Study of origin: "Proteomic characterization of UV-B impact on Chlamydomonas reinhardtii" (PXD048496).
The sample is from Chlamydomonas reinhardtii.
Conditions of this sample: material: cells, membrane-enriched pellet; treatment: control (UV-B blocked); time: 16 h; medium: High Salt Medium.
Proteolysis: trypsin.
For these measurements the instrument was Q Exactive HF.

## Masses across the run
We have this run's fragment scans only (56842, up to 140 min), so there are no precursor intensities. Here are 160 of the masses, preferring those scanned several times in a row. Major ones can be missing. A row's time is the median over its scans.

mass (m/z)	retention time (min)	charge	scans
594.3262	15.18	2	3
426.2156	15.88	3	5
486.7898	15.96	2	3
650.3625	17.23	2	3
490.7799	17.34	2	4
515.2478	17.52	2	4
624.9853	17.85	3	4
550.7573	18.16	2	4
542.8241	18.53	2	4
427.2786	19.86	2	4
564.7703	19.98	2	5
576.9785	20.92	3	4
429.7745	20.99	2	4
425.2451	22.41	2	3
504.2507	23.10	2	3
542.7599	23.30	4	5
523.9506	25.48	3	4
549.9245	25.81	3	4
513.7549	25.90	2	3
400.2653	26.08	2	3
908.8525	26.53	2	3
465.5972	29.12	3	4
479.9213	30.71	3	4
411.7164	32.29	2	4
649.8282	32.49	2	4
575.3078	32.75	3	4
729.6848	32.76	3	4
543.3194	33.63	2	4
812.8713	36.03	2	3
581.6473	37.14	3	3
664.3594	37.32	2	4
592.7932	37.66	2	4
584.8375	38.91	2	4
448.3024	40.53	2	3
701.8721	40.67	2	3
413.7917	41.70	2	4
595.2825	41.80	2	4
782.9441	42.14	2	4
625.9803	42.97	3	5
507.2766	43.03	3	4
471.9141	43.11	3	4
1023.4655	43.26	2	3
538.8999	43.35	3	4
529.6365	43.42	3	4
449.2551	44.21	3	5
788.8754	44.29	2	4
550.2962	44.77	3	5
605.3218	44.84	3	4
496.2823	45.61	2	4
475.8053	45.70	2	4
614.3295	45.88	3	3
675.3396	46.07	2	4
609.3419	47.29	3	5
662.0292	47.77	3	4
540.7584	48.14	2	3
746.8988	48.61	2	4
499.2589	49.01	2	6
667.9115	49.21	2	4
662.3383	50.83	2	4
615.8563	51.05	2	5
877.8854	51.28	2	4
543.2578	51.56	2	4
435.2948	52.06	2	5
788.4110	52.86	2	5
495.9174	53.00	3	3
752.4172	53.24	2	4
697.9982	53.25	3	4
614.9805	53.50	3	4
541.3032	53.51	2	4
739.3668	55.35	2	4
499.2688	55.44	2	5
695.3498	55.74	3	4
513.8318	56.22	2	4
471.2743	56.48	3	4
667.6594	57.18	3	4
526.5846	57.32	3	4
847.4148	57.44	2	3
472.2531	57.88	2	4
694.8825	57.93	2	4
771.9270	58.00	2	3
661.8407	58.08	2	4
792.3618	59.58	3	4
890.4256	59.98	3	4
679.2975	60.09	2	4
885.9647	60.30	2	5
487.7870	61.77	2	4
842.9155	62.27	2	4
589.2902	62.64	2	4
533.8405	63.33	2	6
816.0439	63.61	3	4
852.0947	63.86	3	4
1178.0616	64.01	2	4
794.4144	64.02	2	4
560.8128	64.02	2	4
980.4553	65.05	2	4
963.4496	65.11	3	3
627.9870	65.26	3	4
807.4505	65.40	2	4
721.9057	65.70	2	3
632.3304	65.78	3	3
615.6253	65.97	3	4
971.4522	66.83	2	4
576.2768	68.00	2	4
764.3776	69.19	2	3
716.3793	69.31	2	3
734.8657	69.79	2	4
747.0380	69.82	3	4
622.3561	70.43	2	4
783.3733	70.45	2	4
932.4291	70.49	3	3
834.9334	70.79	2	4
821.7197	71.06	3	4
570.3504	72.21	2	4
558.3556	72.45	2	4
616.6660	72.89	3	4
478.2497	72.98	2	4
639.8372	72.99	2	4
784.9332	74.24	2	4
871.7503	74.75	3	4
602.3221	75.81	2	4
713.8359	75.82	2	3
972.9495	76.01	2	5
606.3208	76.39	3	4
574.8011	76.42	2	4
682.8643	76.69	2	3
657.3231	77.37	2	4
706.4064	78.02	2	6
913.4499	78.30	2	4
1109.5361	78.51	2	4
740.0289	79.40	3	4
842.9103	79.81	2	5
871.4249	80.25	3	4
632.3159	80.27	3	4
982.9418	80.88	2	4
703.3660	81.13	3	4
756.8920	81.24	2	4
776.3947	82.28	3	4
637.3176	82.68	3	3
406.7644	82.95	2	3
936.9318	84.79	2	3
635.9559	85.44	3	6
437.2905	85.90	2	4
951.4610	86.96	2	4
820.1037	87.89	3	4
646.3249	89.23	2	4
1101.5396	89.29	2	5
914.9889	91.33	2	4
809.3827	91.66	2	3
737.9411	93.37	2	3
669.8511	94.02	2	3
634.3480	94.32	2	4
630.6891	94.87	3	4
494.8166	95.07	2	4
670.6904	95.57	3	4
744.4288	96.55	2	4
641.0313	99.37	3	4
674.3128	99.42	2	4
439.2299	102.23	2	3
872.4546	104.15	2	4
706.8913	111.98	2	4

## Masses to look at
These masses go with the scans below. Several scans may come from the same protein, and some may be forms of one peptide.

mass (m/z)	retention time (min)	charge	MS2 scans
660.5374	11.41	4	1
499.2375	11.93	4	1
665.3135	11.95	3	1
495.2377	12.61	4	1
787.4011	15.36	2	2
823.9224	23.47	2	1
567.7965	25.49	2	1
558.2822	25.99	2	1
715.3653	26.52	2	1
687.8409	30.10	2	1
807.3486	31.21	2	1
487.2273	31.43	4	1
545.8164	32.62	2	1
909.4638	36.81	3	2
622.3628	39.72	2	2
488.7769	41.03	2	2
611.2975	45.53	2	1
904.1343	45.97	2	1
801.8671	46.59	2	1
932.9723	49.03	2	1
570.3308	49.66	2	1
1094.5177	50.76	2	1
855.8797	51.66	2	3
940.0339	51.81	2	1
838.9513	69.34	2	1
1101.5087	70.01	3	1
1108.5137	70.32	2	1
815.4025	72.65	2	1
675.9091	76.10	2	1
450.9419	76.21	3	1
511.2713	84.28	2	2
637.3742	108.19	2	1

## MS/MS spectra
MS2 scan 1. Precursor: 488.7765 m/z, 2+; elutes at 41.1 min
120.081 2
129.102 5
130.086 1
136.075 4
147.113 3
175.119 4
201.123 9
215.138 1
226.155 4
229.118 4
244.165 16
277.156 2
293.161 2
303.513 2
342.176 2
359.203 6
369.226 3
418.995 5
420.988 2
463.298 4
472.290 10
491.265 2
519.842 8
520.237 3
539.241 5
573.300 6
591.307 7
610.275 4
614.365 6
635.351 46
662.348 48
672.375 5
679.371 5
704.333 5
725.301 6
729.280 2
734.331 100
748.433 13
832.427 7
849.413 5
Peak annotations: 175.119 y1+ +R, 359.203 y3+ +PS, 472.290 y4+ +L, 635.351 y5+ +Y, 748.433 y6+ +I, 229.118 b2+ +DL, 342.176 y3-NH3+, 201.123 a2+, 136.075 imm. Y
Leading candidate: DLIYLPSR (99%)
Protein: Uncharacterized protein (CHLRE_03g197350v5, A0A2K3DYR4)

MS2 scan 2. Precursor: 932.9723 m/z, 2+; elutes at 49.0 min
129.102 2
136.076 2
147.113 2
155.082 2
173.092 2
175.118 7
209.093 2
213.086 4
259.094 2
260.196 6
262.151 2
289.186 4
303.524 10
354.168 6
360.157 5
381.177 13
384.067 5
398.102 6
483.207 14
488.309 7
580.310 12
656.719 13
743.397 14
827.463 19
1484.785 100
Peak annotations: 147.113 y1+ +K, 260.196 y2+ +I, 488.309 y4+ +EV, 827.463 y7+ +TTH, 1484.785 y13+, 209.093 b2+ +(pyro)-QP, 381.177 b4+ +AT, 129.102 y1-H2O+, 155.082 internal-AT-H2O, 173.092 internal-AT, 213.086 internal-PD, 360.157 internal-PDF
Leading candidate: (pyro)-QPATPDFGLQTTHEVIK (90%)
Protein: Uncharacterized protein (CHLRE_16g657350v5, A8J8I4)

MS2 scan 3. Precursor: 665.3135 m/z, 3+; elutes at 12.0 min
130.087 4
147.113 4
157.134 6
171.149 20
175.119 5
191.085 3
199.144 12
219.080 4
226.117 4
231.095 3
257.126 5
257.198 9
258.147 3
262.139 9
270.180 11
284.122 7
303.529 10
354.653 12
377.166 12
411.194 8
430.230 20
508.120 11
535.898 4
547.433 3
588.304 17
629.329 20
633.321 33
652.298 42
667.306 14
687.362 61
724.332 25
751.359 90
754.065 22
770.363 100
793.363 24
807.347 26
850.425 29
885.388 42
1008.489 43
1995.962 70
Peak annotations: 147.113 y1+ +K, 262.139 y2+ +D, 377.166 y3+ +D, 652.298 y5+ +M(ox)K, 751.359 y6+ +V, 850.425 y7+ +V, 1008.489 y9+ +SA, 219.080 b2+ +M(ox)A, 885.388 b8+, 130.087 y1-NH3+, 687.362 y6-CH4SO+, 191.085 a2+, 270.180 internal-AVV
Leading candidate: M(ox)ATEHGEITSAVVM(ox)KDDK (99%)
Protein: Polyadenylate-binding protein (CHLRE_01g039300v5, A0A2K3E7A5)

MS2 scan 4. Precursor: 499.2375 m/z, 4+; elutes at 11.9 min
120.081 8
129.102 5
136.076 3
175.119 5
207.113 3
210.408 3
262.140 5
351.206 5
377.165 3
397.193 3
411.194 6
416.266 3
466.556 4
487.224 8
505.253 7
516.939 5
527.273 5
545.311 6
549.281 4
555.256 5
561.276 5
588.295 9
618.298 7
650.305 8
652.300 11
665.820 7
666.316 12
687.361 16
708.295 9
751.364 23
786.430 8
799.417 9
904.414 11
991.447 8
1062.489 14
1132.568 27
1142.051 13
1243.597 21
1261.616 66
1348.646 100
Same neutral mass as scan 3, in a different charge state and at about the same time. The peaks in common include scan 3's y2+, y3+, y5+ and y6+.
Peak annotations: 262.140 y2+ +DK, 377.165 y3+ +D, 505.253 y4+ +K, 652.300 y5+ +M(ox), 751.364 y6+ +V, 129.102 y1-H2O+, 588.295 y5-CH4SO+, 687.361 y6-CH4SO+, 786.430 y7-CH4SO+, 708.295 b7-CH4SO+
Leading candidate: M(ox)ATEHGEITSAVVM(ox)KDDK (90%)
Protein: Polyadenylate-binding protein (CHLRE_01g039300v5, A0A2K3E7A5)

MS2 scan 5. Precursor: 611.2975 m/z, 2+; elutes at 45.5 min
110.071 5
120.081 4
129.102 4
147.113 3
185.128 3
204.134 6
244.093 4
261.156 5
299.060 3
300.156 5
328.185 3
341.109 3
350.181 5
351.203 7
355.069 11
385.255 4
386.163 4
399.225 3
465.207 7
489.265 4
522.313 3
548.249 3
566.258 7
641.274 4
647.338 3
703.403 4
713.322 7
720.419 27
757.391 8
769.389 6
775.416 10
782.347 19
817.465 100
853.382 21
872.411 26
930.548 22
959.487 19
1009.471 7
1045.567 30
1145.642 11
Peak annotations: 147.113 y1+ +K, 204.134 y2+ +G, 351.203 y3+ +F, 757.391 y7+, 872.411 y8+ +D, 1009.471 y9+ +H, 350.181 b3+ +(fo)-ALH, 465.207 b4+ +D, 566.258 b5+ +T, 713.322 b6+ +F, 129.102 y1-H2O+, 548.249 b5-H2O+, 782.347 b7-H2O+, 853.382 b8-H2O+, 185.128 a2+, 110.071 imm. H, 120.081 imm. F
Leading candidate: (fo)-ALHDTFSAFGK (85%); else other (15%)
Protein: Polyadenylate-binding protein (CHLRE_01g039300v5, A0A2K3E7A5)

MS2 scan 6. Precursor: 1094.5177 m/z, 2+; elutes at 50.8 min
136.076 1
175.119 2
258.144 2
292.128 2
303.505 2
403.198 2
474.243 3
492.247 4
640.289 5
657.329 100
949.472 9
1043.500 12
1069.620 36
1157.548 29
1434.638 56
Peak annotations: 175.119 y1+ +R, 657.329 y6+, 1043.500 y10+, 1157.548 y11+ +N, 1434.638 y13+ +NY, 258.144 b3+ +SLG, 492.247 b5+ +YA, 403.198 b4-H2O+, 292.128 internal-GYA, 136.076 imm. Y
Leading candidate: SLGYAYVNYNSALDPQAADR (90%)
Protein: Polyadenylate-binding protein (CHLRE_01g039300v5, A0A2K3E7A5)

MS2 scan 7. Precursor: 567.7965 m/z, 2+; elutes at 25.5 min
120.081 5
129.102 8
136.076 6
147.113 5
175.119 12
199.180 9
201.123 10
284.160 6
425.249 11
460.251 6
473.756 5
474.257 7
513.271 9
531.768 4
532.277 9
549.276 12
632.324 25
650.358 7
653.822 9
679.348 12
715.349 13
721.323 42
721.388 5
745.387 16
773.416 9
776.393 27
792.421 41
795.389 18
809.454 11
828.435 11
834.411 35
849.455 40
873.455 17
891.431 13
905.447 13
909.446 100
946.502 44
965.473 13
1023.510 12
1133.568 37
Peak annotations: 175.119 y1+ +R, 532.277 y5+, 679.348 y6+ +F, 792.421 y7+ +L, 849.455 y8+ +G, 946.502 y9+ +P, 473.756 y9++, 120.081 imm. F
Leading candidate: TSPGLFNSVGR (99%)
Protein: Uncharacterized protein (CHLRE_09g396363v5, A8J0E8)

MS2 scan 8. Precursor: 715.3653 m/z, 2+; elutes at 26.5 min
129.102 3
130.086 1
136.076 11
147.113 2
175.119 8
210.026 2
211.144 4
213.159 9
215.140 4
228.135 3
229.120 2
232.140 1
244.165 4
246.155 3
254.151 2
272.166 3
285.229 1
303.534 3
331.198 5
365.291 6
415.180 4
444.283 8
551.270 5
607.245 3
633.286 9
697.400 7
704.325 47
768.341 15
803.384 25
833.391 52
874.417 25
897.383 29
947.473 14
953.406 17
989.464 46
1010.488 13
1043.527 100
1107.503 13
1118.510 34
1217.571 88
Peak annotations: 175.119 y1+ +R, 246.155 y2+ +A, 633.286 y5+ +EEE, 704.325 y6+ +A, 803.384 y7+ +V, 874.417 y8+ +A, 989.464 y9+ +D, 1118.510 y10+ +E, 1217.571 y11+ +V, 213.159 b2+ +LV, 229.120 internal-VE, 415.180 internal-VEDA
Leading candidate: LVVEDAVAEEEAR (99%)
Protein: Uncharacterized protein (CHLRE_16g676550v5, A0A2K3CVC7)

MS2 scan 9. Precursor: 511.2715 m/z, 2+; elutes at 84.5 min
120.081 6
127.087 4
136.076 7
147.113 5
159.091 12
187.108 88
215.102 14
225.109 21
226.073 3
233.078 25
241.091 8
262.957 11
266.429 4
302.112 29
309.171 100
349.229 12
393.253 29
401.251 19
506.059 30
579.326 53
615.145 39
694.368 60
Peak annotations: 147.113 y1+ +K, 393.253 y3+ +FV, 579.326 y4+ +W, 694.368 y5+ +D, 215.102 b2+ +DV, 187.108 a2+, 120.081 imm. F, 159.091 imm. W
Leading candidate: DVLDWFVK (99%)
Protein: Fatty acid photodecarboxylase, chloroplastic (FAP, A8JHB7)

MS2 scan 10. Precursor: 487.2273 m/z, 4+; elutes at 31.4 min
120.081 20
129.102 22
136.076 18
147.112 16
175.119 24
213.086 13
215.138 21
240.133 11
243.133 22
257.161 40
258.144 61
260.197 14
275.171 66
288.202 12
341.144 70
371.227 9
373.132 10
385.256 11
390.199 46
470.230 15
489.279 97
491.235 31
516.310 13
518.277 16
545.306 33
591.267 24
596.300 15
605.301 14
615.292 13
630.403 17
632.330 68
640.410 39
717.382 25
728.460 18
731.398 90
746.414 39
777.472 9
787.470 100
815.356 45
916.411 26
Peak annotations: 175.119 y1+ +R, 591.267 y5+, 815.356 y7+ +SH, 916.411 y8+ +T, 120.081 imm. F
Leading candidate: SKGFGFVC(cam)FTSHDEATR (70%); else other (30%)
Protein: Polyadenylate-binding protein (CHLRE_01g039300v5, A0A2K3E7A5), if the peptide is right

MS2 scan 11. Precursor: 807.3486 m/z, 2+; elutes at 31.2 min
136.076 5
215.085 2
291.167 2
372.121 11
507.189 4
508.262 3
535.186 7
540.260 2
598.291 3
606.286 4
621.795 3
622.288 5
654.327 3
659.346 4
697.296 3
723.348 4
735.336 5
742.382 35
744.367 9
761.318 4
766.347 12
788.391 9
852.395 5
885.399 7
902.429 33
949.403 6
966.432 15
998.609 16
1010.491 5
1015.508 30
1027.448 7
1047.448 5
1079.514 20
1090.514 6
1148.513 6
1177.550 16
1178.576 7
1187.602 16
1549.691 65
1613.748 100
Peak annotations: 291.167 y3+ +SGK, 723.348 y6+ +REM(ox), 852.395 y7+ +E, 966.432 y8+ +N, 1079.514 y9+ +L, 540.260 y9++, 621.795 y10++ +Y, 372.121 b3+ +C(pyrocam)VE, 535.186 b4+ +Y, 1047.448 b8+, 659.346 y6-CH4SO+, 788.391 y7-CH4SO+, 902.429 y8-CH4SO+, 949.403 y8-NH3+, 508.262 y9-CH4SO++, 1178.576 y10-CH4SO+, 215.085 a2+, 507.189 a4+, 136.076 imm. Y
Leading candidate: C(pyrocam)VEYLNEREM(ox)SGK (70%); else other (30%)
Protein: Polyadenylate-binding protein (CHLRE_01g039300v5, A0A2K3E7A5), if the peptide is right

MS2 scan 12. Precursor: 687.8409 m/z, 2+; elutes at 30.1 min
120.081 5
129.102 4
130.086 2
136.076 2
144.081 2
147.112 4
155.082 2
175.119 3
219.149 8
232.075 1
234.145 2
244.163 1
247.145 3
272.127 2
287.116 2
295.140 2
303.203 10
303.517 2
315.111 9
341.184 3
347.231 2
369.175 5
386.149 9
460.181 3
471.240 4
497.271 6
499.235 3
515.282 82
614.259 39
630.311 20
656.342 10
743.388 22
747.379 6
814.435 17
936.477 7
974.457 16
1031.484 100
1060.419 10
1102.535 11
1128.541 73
Peak annotations: 147.112 y1+ +K, 303.203 y3+ +GV, 515.282 y5+ +PD, 630.311 y6+ +D, 743.388 y7+ +L, 814.435 y8+ +A, 974.457 y9+ +C(cam), 1031.484 y10+ +G, 1128.541 y11+ +P, 247.145 b2+ +FV, 129.102 y1-H2O+, 130.086 y1-NH3+, 497.271 y5-H2O+, 219.149 a2+, 155.082 internal-PG, 232.075 internal-C(cam)A, 315.111 internal-PGC(cam), 369.175 internal-PDGV, 386.149 internal-PGC(cam)A, 499.235 internal-PGC(cam)AL, 614.259 internal-PGC(cam)ALD, 120.081 imm. F
Leading candidate: FVPGC(cam)ALDPDGVK (99%)
Protein: Fatty acid photodecarboxylase, chloroplastic (FAP, A8JHB7)

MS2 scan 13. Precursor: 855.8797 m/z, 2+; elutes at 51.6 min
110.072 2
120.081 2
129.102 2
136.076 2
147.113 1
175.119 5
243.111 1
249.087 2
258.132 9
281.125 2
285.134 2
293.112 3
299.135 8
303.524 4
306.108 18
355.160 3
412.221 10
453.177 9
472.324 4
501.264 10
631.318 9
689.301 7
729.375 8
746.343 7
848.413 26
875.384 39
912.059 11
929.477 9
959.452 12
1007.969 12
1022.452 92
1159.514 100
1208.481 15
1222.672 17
Peak annotations: 175.119 y1+ +R, 631.318 y6+, 746.343 y7+ +D, 875.384 y8+ +E, 1022.452 y9+ +F, 1159.514 y10+ +H, 249.087 b2+ +(fo)-GY, 306.108 b3+ +G, 453.177 b4+ +F, 689.301 b6+ +VH, 285.134 internal-HF, 110.072 imm. H, 120.081 imm. F, 136.076 imm. Y
Leading candidate: (fo)-GYGFVHFEDQAAADR (85%); else other (15%)
Protein: Polyadenylate-binding protein (CHLRE_01g039300v5, A0A2K3E7A5)

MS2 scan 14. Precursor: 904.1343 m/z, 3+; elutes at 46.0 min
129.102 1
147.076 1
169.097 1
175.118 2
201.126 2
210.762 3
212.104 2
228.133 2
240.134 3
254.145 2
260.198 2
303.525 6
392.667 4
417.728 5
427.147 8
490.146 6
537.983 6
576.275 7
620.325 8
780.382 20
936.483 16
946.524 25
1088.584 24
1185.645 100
Peak annotations: 260.198 y2+ +LK, 620.325 y6+, 946.524 y10+, 1088.584 y12+ +AA, 1185.645 y13+ +P, 201.126 b2+ +TV, 936.483 b10+, 129.102 y1-H2O+, 169.097 internal-PA, 228.133 internal-GAV, 240.134 internal-PAA
Leading candidate: TVHSGNALVGTAAMGASPAAGAVVSSADLK (60%); else other (40%)
Protein: Fatty acid photodecarboxylase, chloroplastic (FAP, A8JHB7), if the peptide is right

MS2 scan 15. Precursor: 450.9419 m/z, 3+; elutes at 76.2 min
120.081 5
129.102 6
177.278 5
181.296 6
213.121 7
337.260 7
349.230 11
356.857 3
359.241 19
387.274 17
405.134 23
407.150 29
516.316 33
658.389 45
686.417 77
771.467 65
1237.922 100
Peak annotations: 359.241 y3+ +LAR, 658.389 y6+ +AEV, 771.467 y7+ +L
Leading candidate: AALQPVLAEVLAR (90%)
Protein: G domain-containing protein (CHLRE_14g616600v5, A0A2K3CXP1)

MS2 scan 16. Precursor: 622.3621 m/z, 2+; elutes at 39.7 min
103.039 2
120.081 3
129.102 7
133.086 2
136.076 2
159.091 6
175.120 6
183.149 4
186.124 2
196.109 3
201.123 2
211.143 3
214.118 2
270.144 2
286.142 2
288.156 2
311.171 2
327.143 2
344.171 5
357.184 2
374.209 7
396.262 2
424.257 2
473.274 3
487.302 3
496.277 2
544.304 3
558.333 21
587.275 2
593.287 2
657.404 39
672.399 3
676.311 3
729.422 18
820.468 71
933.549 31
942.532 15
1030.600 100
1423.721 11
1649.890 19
Peak annotations: 175.120 y1+ +R, 374.209 y3+ +AQ, 487.302 y4+ +L, 558.333 y5+ +A, 657.404 y6+ +V, 820.468 y7+ +Y, 933.549 y8+ +L, 1030.600 y9+ +P, 214.118 b2+ +(fo)-GK, 311.171 b3+ +P, 424.257 b4+ +L, 357.184 y3-NH3+, 196.109 b2-H2O+, 186.124 a2+, 396.262 a4+, 183.149 internal-PL-CO, 211.143 internal-PL, 473.274 internal-PLYV, 136.076 imm. Y
Leading candidate: (fo)-GKPLYVALAQR (85%); else other (15%)
Protein: Polyadenylate-binding protein (CHLRE_01g039300v5, A0A2K3E7A5)

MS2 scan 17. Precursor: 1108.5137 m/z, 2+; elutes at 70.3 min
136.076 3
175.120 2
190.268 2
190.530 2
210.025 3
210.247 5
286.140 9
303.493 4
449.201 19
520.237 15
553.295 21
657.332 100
Peak annotations: 175.120 y1+ +R, 657.332 y6+, 286.140 b3+ +(fo)-SLG, 449.201 b4+ +Y, 520.237 b5+ +A, 136.076 imm. Y
Leading candidate: (fo)-SLGYAYVNYNSALDPQAADR (40%); else other (60%)
Protein: Polyadenylate-binding protein (CHLRE_01g039300v5, A0A2K3E7A5), if the peptide is right

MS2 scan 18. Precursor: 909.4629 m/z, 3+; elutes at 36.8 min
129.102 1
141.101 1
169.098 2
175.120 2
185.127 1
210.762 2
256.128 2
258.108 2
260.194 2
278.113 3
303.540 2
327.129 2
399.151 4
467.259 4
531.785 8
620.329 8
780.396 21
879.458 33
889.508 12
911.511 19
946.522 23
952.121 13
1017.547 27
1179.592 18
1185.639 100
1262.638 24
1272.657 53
Peak annotations: 260.194 y2+ +LK, 620.329 y6+, 889.508 y9+ +AVV, 946.522 y10+ +G, 1017.547 y11+ +A, 1185.639 y13+ +PA, 1272.657 y14+ +S, 780.396 b8+, 879.458 b9+ +V, 1179.592 b13+, 129.102 y1-H2O+, 1262.638 b14-CH4SO+, 141.101 internal-PA-CO, 169.098 internal-PA, 185.127 internal-AL, 256.128 internal-ASP, 467.259 internal-PAAGAV
Leading candidate: TVHSGNALVGTAAM(ox)GASPAAGAVVSSADLK (90%)
Protein: Fatty acid photodecarboxylase, chloroplastic (FAP, A8JHB7)

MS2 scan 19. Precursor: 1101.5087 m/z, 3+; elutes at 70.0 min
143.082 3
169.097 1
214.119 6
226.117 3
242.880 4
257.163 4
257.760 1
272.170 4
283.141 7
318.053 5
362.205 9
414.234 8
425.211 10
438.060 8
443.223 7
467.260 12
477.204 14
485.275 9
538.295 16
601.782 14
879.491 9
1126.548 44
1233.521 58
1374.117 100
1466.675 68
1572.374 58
Peak annotations: 362.205 y3+ +SQK, 1126.548 y10+, 1466.675 y13+ +PQD, 1374.117 y24++, 143.082 b2+ +AA, 214.119 b3+ +A, 443.223 b6+ +ATG, 257.163 y2-H2O+, 425.211 b6-H2O+, 538.295 b7-H2O+, 169.097 internal-PA, 226.117 internal-PQ, 283.141 internal-PAN
Leading candidate: AAAATGLPANPDFNDWSHPQDGFGEFQVSQK (60%); else other (40%)
Protein: Fatty acid photodecarboxylase, chloroplastic (FAP, A8JHB7), if the peptide is right

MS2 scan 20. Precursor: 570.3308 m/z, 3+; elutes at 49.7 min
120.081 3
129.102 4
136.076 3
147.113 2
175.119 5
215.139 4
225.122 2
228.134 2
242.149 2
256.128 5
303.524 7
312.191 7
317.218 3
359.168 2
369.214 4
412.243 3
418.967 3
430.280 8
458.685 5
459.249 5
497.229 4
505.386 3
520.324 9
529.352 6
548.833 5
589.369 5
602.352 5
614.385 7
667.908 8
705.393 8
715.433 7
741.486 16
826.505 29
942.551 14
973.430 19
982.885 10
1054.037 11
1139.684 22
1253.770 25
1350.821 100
Peak annotations: 175.119 y1+ +R, 520.324 y9++, 1253.770 y11+ +LT, 1350.821 y12+ +P, 225.122 b2-H2O+, 215.139 a2+, 242.149 internal-LQ, 312.191 internal-PLT, 369.214 internal-PLTG
Leading candidate: ELDPLTGRPTLQLVR at M+1 (70%); else other (30%)
Protein: Uncharacterized protein (CHLRE_13g578100v5, A0A2K3D060), if the peptide is right

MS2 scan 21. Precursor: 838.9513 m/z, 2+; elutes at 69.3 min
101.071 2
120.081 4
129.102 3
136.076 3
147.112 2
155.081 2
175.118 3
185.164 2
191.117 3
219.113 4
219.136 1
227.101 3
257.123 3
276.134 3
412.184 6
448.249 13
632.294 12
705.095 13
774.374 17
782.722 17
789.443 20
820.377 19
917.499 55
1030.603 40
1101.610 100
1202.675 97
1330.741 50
Peak annotations: 175.118 y1+ +R, 448.249 y4+ +TAT, 789.443 y7+ +ELV, 917.499 y8+ +Q, 1030.603 y9+ +L, 1101.610 y10+ +A, 1202.675 y11+ +T, 1330.741 y12+ +Q, 219.113 b2+ +AF, 191.117 a2+, 257.123 internal-QQ, 276.134 internal-FQ, 101.071 imm. Q, 120.081 imm. F
Leading candidate: AFQQTALQELVTATR (99%)
Protein: Uncharacterized protein (CHLRE_13g578100v5, A0A2K3D060)

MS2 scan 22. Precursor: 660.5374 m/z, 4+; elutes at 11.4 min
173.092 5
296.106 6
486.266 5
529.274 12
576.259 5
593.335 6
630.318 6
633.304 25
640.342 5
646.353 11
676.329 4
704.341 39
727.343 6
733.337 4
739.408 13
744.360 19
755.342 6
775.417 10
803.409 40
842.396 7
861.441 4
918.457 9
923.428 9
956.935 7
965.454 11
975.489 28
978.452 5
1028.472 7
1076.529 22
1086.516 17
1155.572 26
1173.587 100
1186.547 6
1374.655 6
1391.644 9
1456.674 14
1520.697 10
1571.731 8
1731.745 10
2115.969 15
Peak annotations: 529.274 y4+, 630.318 y5+ +T, 744.360 y6+ +N, 965.454 y18++, 2115.969 y20+ +AD, 727.343 y6-NH3+, 1028.472 y10-CH4SO+, 1186.547 y12-CH4SO+, 956.935 y18-NH3++, 173.092 a2+
Leading candidate: AEC(cam)YADGPKPYHGTGGSM(ox)NTEQPR (60%); else other (40%)
Protein: Fatty acid photodecarboxylase, chloroplastic (FAP, A8JHB7), if the peptide is right

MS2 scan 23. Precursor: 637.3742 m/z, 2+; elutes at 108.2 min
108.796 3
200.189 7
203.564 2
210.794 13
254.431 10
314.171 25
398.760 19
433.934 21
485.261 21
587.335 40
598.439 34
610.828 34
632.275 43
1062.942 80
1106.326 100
Peak annotations: 632.275 b6+, 485.261 b9-NH3++
Leading candidate: M(ox)PGSRSKLLLR (35%); else other (65%)
Protein: Dethiobiotin synthase (CHLRE_06g277200v5, A0A2K3DNQ7), if the peptide is right

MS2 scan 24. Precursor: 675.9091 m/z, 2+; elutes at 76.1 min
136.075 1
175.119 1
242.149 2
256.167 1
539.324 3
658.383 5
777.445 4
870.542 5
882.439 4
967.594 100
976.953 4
Peak annotations: 175.119 y1+ +R, 658.383 y6+, 870.542 y8+ +VL, 967.594 y9+ +P, 256.167 b3+ +AAL, 539.324 y10-H2O++, 242.149 internal-LQ
Leading candidate: AALQPVLAEVLAR (90%)
Protein: G domain-containing protein (CHLRE_14g616600v5, A0A2K3CXP1)

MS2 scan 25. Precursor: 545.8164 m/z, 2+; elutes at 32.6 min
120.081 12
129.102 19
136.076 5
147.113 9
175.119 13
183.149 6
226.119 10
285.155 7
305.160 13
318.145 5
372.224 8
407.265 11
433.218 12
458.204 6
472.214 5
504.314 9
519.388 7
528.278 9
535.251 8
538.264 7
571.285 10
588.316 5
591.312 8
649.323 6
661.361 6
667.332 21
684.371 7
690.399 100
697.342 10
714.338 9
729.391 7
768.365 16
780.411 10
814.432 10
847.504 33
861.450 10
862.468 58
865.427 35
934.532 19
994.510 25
Peak annotations: 147.113 y1+ +K, 407.265 y3+ +FI, 847.504 y8+, 934.532 y9+ +S, 571.285 b6+, 684.371 b7+ +I, 226.119 b2-H2O+, 667.332 b7-NH3+, 129.102 a1+, 285.155 internal-GNI, 120.081 imm. F
Leading candidate: (fo)-KSGVGNIFIK (35%); else other (65%)
Protein: Polyadenylate-binding protein (CHLRE_01g039300v5, A0A2K3E7A5), if the peptide is right

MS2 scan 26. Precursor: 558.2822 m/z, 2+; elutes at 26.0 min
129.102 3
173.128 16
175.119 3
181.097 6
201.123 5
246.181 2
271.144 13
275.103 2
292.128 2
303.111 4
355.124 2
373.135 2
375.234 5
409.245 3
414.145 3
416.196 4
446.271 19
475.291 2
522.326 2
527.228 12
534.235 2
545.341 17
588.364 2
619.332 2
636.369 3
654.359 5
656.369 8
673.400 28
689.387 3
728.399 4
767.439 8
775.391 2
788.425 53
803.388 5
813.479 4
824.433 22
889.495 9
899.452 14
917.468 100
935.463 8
Peak annotations: 246.181 y2+ +VK, 409.245 y3+ +Y, 522.326 y4+ +L, 636.369 y5+ +N, 824.433 y7+ +GM, 292.128 b2+ +YQ, 129.102 y1-H2O+, 935.463 y8-NH3+, 275.103 b2-NH3+
Leading candidate: YQGMNLYVK (90%)
Protein: Polyadenylate-binding protein (CHLRE_01g039300v5, A0A2K3E7A5)

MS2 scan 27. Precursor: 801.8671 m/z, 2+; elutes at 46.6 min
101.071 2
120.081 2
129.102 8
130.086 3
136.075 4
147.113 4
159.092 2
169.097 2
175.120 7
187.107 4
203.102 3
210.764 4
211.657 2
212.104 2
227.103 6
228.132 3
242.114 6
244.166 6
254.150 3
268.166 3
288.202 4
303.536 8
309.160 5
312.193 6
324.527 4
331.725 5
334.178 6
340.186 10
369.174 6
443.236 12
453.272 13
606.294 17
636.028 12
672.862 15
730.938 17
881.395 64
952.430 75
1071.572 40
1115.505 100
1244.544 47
Peak annotations: 175.120 y1+ +R, 881.395 y7+, 952.430 y8+ +A, 1115.505 y9+ +Y, 1244.544 y10+ +E, 203.102 b2+ +TT, 242.114 b3-H2O+, 101.071 imm. Q, 120.081 imm. F, 136.075 imm. Y
Leading candidate: TTGVEYAMQQFGDR (90%)
Protein: Fatty acid photodecarboxylase, chloroplastic (FAP, A8JHB7)

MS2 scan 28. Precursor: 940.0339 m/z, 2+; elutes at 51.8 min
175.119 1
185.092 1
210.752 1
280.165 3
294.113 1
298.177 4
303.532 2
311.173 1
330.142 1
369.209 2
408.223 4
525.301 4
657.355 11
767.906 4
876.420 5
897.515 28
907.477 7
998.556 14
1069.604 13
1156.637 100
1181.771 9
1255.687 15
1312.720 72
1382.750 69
Peak annotations: 175.119 y1+ +R, 897.515 y9+, 998.556 y10+ +T, 1069.604 y11+ +A, 1156.637 y12+ +S, 1255.687 y13+ +V, 1312.720 y14+ +G, 185.092 internal-PS, 280.165 internal-PSI-H2O, 298.177 internal-PSI, 525.301 internal-PSIAGV
Leading candidate: VVPSIAGVSATPSVAGTPLR (90%)
Protein: Uncharacterized protein (CHLRE_03g197350v5, A0A2K3DYR4)

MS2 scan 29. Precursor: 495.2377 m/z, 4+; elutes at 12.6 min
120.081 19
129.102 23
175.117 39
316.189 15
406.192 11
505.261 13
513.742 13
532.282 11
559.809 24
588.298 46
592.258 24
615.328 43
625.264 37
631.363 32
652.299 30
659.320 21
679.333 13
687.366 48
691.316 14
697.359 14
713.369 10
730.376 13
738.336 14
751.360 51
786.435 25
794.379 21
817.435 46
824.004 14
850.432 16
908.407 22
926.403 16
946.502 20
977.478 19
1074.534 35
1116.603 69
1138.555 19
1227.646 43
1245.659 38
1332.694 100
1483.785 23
Relative to scan 3, this peptide measures about 16.00 Da lighter. Recurring here: that scan's y5+, y6+ and y7+.
Peak annotations: 505.261 y4+, 652.299 y5+ +M(ox), 751.360 y6+ +V, 850.432 y7+ +V, 129.102 y1-H2O+, 588.298 y5-CH4SO+, 687.366 y6-CH4SO+, 786.435 y7-CH4SO+
Leading candidate: MATEHGEITSAVVM(ox)KDDK (60%); else other (40%)
Protein: Polyadenylate-binding protein (CHLRE_01g039300v5, A0A2K3E7A5), if the peptide is right

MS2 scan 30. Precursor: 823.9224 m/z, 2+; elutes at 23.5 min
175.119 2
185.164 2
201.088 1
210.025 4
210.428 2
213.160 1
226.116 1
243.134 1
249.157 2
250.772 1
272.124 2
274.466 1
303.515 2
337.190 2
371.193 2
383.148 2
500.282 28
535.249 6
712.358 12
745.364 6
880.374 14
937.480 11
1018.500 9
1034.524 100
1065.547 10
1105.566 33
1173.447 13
Peak annotations: 175.119 y1+ +R, 500.282 y4+ +PID, 712.358 y6+ +PD, 937.480 y8+ +PQ, 1034.524 y9+ +P, 1105.566 y10+ +A, 213.160 b2+ +VL, 185.164 a2+, 201.088 internal-EA, 226.116 internal-PQ, 243.134 internal-LE, 272.124 internal-AEA, 535.249 internal-PPQPD
Leading candidate: VLEAEAPPQPDPIDR (99%)
Protein: Uncharacterized protein (CHLRE_16g676550v5, A0A2K3CVC7)

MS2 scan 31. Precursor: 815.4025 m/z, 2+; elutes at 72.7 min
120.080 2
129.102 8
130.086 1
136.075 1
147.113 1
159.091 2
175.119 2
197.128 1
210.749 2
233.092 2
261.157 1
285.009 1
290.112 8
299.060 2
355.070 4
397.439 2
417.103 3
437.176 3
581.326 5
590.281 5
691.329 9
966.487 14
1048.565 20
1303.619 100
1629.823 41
Peak annotations: 147.113 y1+ +K, 691.329 y7+, 966.487 y9+ +FK, 233.092 b2+ +(fo)-GF, 290.112 b3+ +G, 437.176 b4+ +F, 129.102 y1-H2O+, 130.086 y1-NH3+, 120.080 imm. F
Leading candidate: (fo)-GFGFINFKDAESAAK (40%); else other (60%)
Protein: Polyadenylate-binding protein (CHLRE_01g039300v5, A0A2K3E7A5), if the peptide is right

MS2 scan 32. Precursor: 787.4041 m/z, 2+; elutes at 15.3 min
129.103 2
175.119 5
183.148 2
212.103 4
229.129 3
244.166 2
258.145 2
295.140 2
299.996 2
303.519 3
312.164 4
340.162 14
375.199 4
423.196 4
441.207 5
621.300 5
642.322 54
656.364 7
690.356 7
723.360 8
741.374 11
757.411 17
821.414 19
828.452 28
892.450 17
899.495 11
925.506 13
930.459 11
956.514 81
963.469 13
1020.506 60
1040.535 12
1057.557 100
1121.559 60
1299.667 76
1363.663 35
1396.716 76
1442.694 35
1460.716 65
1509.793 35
Peak annotations: 175.119 y1+ +R, 375.199 y3+ +AE, 621.300 y5+ +M(ox)V, 821.414 y7+ +TV, 892.450 y8+ +A, 1020.506 y10+ +GA, 1121.559 y11+ +T, 1363.663 y14+ +GGQ, 1460.716 y15+ +P, 828.452 y8-CH4SO+, 899.495 y9-CH4SO+, 956.514 y10-CH4SO+, 1057.557 y11-CH4SO+, 1299.667 y14-CH4SO+, 1396.716 y15-CH4SO+, 1442.694 y15-H2O+, 183.148 a2+, 212.103 internal-PGG, 340.162 internal-PGGQ, 441.207 internal-PGGQT
Leading candidate: IPGGQTGAATVM(ox)VAER (99%)
Protein: Fatty acid photodecarboxylase, chloroplastic (FAP, A8JHB7)

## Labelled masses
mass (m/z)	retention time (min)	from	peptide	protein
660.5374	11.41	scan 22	AEC(cam)YADGPKPYHGTGGSM(ox)NTEQPR (uncertain)	FAP, if the peptide is right
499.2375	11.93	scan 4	M(ox)ATEHGEITSAVVM(ox)KDDK	Polyadenylate-binding protein (A0A2K3E7A5)
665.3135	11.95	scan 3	M(ox)ATEHGEITSAVVM(ox)KDDK	Polyadenylate-binding protein (A0A2K3E7A5)
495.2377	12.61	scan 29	MATEHGEITSAVVM(ox)KDDK (uncertain)	Polyadenylate-binding protein (A0A2K3E7A5), if the peptide is right
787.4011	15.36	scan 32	IPGGQTGAATVM(ox)VAER	FAP
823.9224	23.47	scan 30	VLEAEAPPQPDPIDR	Uncharacterized protein (A0A2K3CVC7)
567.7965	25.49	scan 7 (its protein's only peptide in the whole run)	TSPGLFNSVGR	Uncharacterized protein (A8J0E8) (rests on one peptide)
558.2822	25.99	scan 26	YQGMNLYVK	Polyadenylate-binding protein (A0A2K3E7A5)
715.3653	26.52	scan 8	LVVEDAVAEEEAR	Uncharacterized protein (A0A2K3CVC7)
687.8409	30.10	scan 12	FVPGC(cam)ALDPDGVK	FAP
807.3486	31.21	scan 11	C(pyrocam)VEYLNEREM(ox)SGK (uncertain)	Polyadenylate-binding protein (A0A2K3E7A5), if the peptide is right
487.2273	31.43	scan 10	SKGFGFVC(cam)FTSHDEATR (uncertain)	Polyadenylate-binding protein (A0A2K3E7A5), if the peptide is right
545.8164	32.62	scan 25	(fo)-KSGVGNIFIK (only a guess)	Polyadenylate-binding protein (A0A2K3E7A5), if the peptide is right
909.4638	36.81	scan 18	TVHSGNALVGTAAM(ox)GASPAAGAVVSSADLK	FAP
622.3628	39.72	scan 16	(fo)-GKPLYVALAQR	Polyadenylate-binding protein (A0A2K3E7A5)
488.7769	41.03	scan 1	DLIYLPSR	Uncharacterized protein (A0A2K3DYR4)
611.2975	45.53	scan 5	(fo)-ALHDTFSAFGK	Polyadenylate-binding protein (A0A2K3E7A5)
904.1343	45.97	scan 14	TVHSGNALVGTAAMGASPAAGAVVSSADLK (uncertain)	FAP, if the peptide is right
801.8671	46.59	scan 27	TTGVEYAMQQFGDR	FAP
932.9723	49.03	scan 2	(pyro)-QPATPDFGLQTTHEVIK	Uncharacterized protein (A8J8I4)
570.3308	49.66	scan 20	ELDPLTGRPTLQLVR at M+1 (uncertain)	Uncharacterized protein (A0A2K3D060), if the peptide is right
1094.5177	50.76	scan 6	SLGYAYVNYNSALDPQAADR	Polyadenylate-binding protein (A0A2K3E7A5)
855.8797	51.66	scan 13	(fo)-GYGFVHFEDQAAADR	Polyadenylate-binding protein (A0A2K3E7A5)
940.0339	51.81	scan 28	VVPSIAGVSATPSVAGTPLR	Uncharacterized protein (A0A2K3DYR4)
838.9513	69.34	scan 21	AFQQTALQELVTATR	Uncharacterized protein (A0A2K3D060)
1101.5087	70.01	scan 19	AAAATGLPANPDFNDWSHPQDGFGEFQVSQK (uncertain)	FAP, if the peptide is right
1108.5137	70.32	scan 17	(fo)-SLGYAYVNYNSALDPQAADR (only a guess)	Polyadenylate-binding protein (A0A2K3E7A5), if the peptide is right
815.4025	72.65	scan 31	(fo)-GFGFINFKDAESAAK (only a guess)	Polyadenylate-binding protein (A0A2K3E7A5), if the peptide is right
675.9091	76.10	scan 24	AALQPVLAEVLAR	G domain-containing protein (A0A2K3CXP1)
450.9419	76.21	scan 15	AALQPVLAEVLAR	G domain-containing protein (A0A2K3CXP1)
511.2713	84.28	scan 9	DVLDWFVK	FAP
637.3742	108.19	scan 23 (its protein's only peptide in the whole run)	M(ox)PGSRSKLLLR (only a guess)	Dethiobiotin synthase (A0A2K3DNQ7), if the peptide is right (rests on one peptide)

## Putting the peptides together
- Scans 1 and 28: 2 peptides of Uncharacterized protein (CHLRE_03g197350v5, A0A2K3DYR4). These scans cover residues 436-455 and 690-697 of its 833 residues.
- Scans 3, 4, 5, 6, 13, 16 and 26: 6 peptides of Polyadenylate-binding protein (CHLRE_01g039300v5, A0A2K3E7A5). These scans cover residues 63-82, 129-139, 155-169, 222-239, 303-311 and 373-383 of its 657 residues. Scans 10, 11, 17, 25, 29 and 31 may belong here too.
- Scans 8 and 30: 2 peptides of Uncharacterized protein (CHLRE_16g676550v5, A0A2K3CVC7). These scans cover residues 233-245 and 256-270 of its 326 residues.
- Scans 9, 12, 18, 27 and 32: 5 peptides of Fatty acid photodecarboxylase, chloroplastic (FAP, A8JHB7). These scans cover residues 157-164, 273-286, 413-425, 529-558 and 576-591 of its 611 residues. Scans 14, 19 and 22 may belong here too.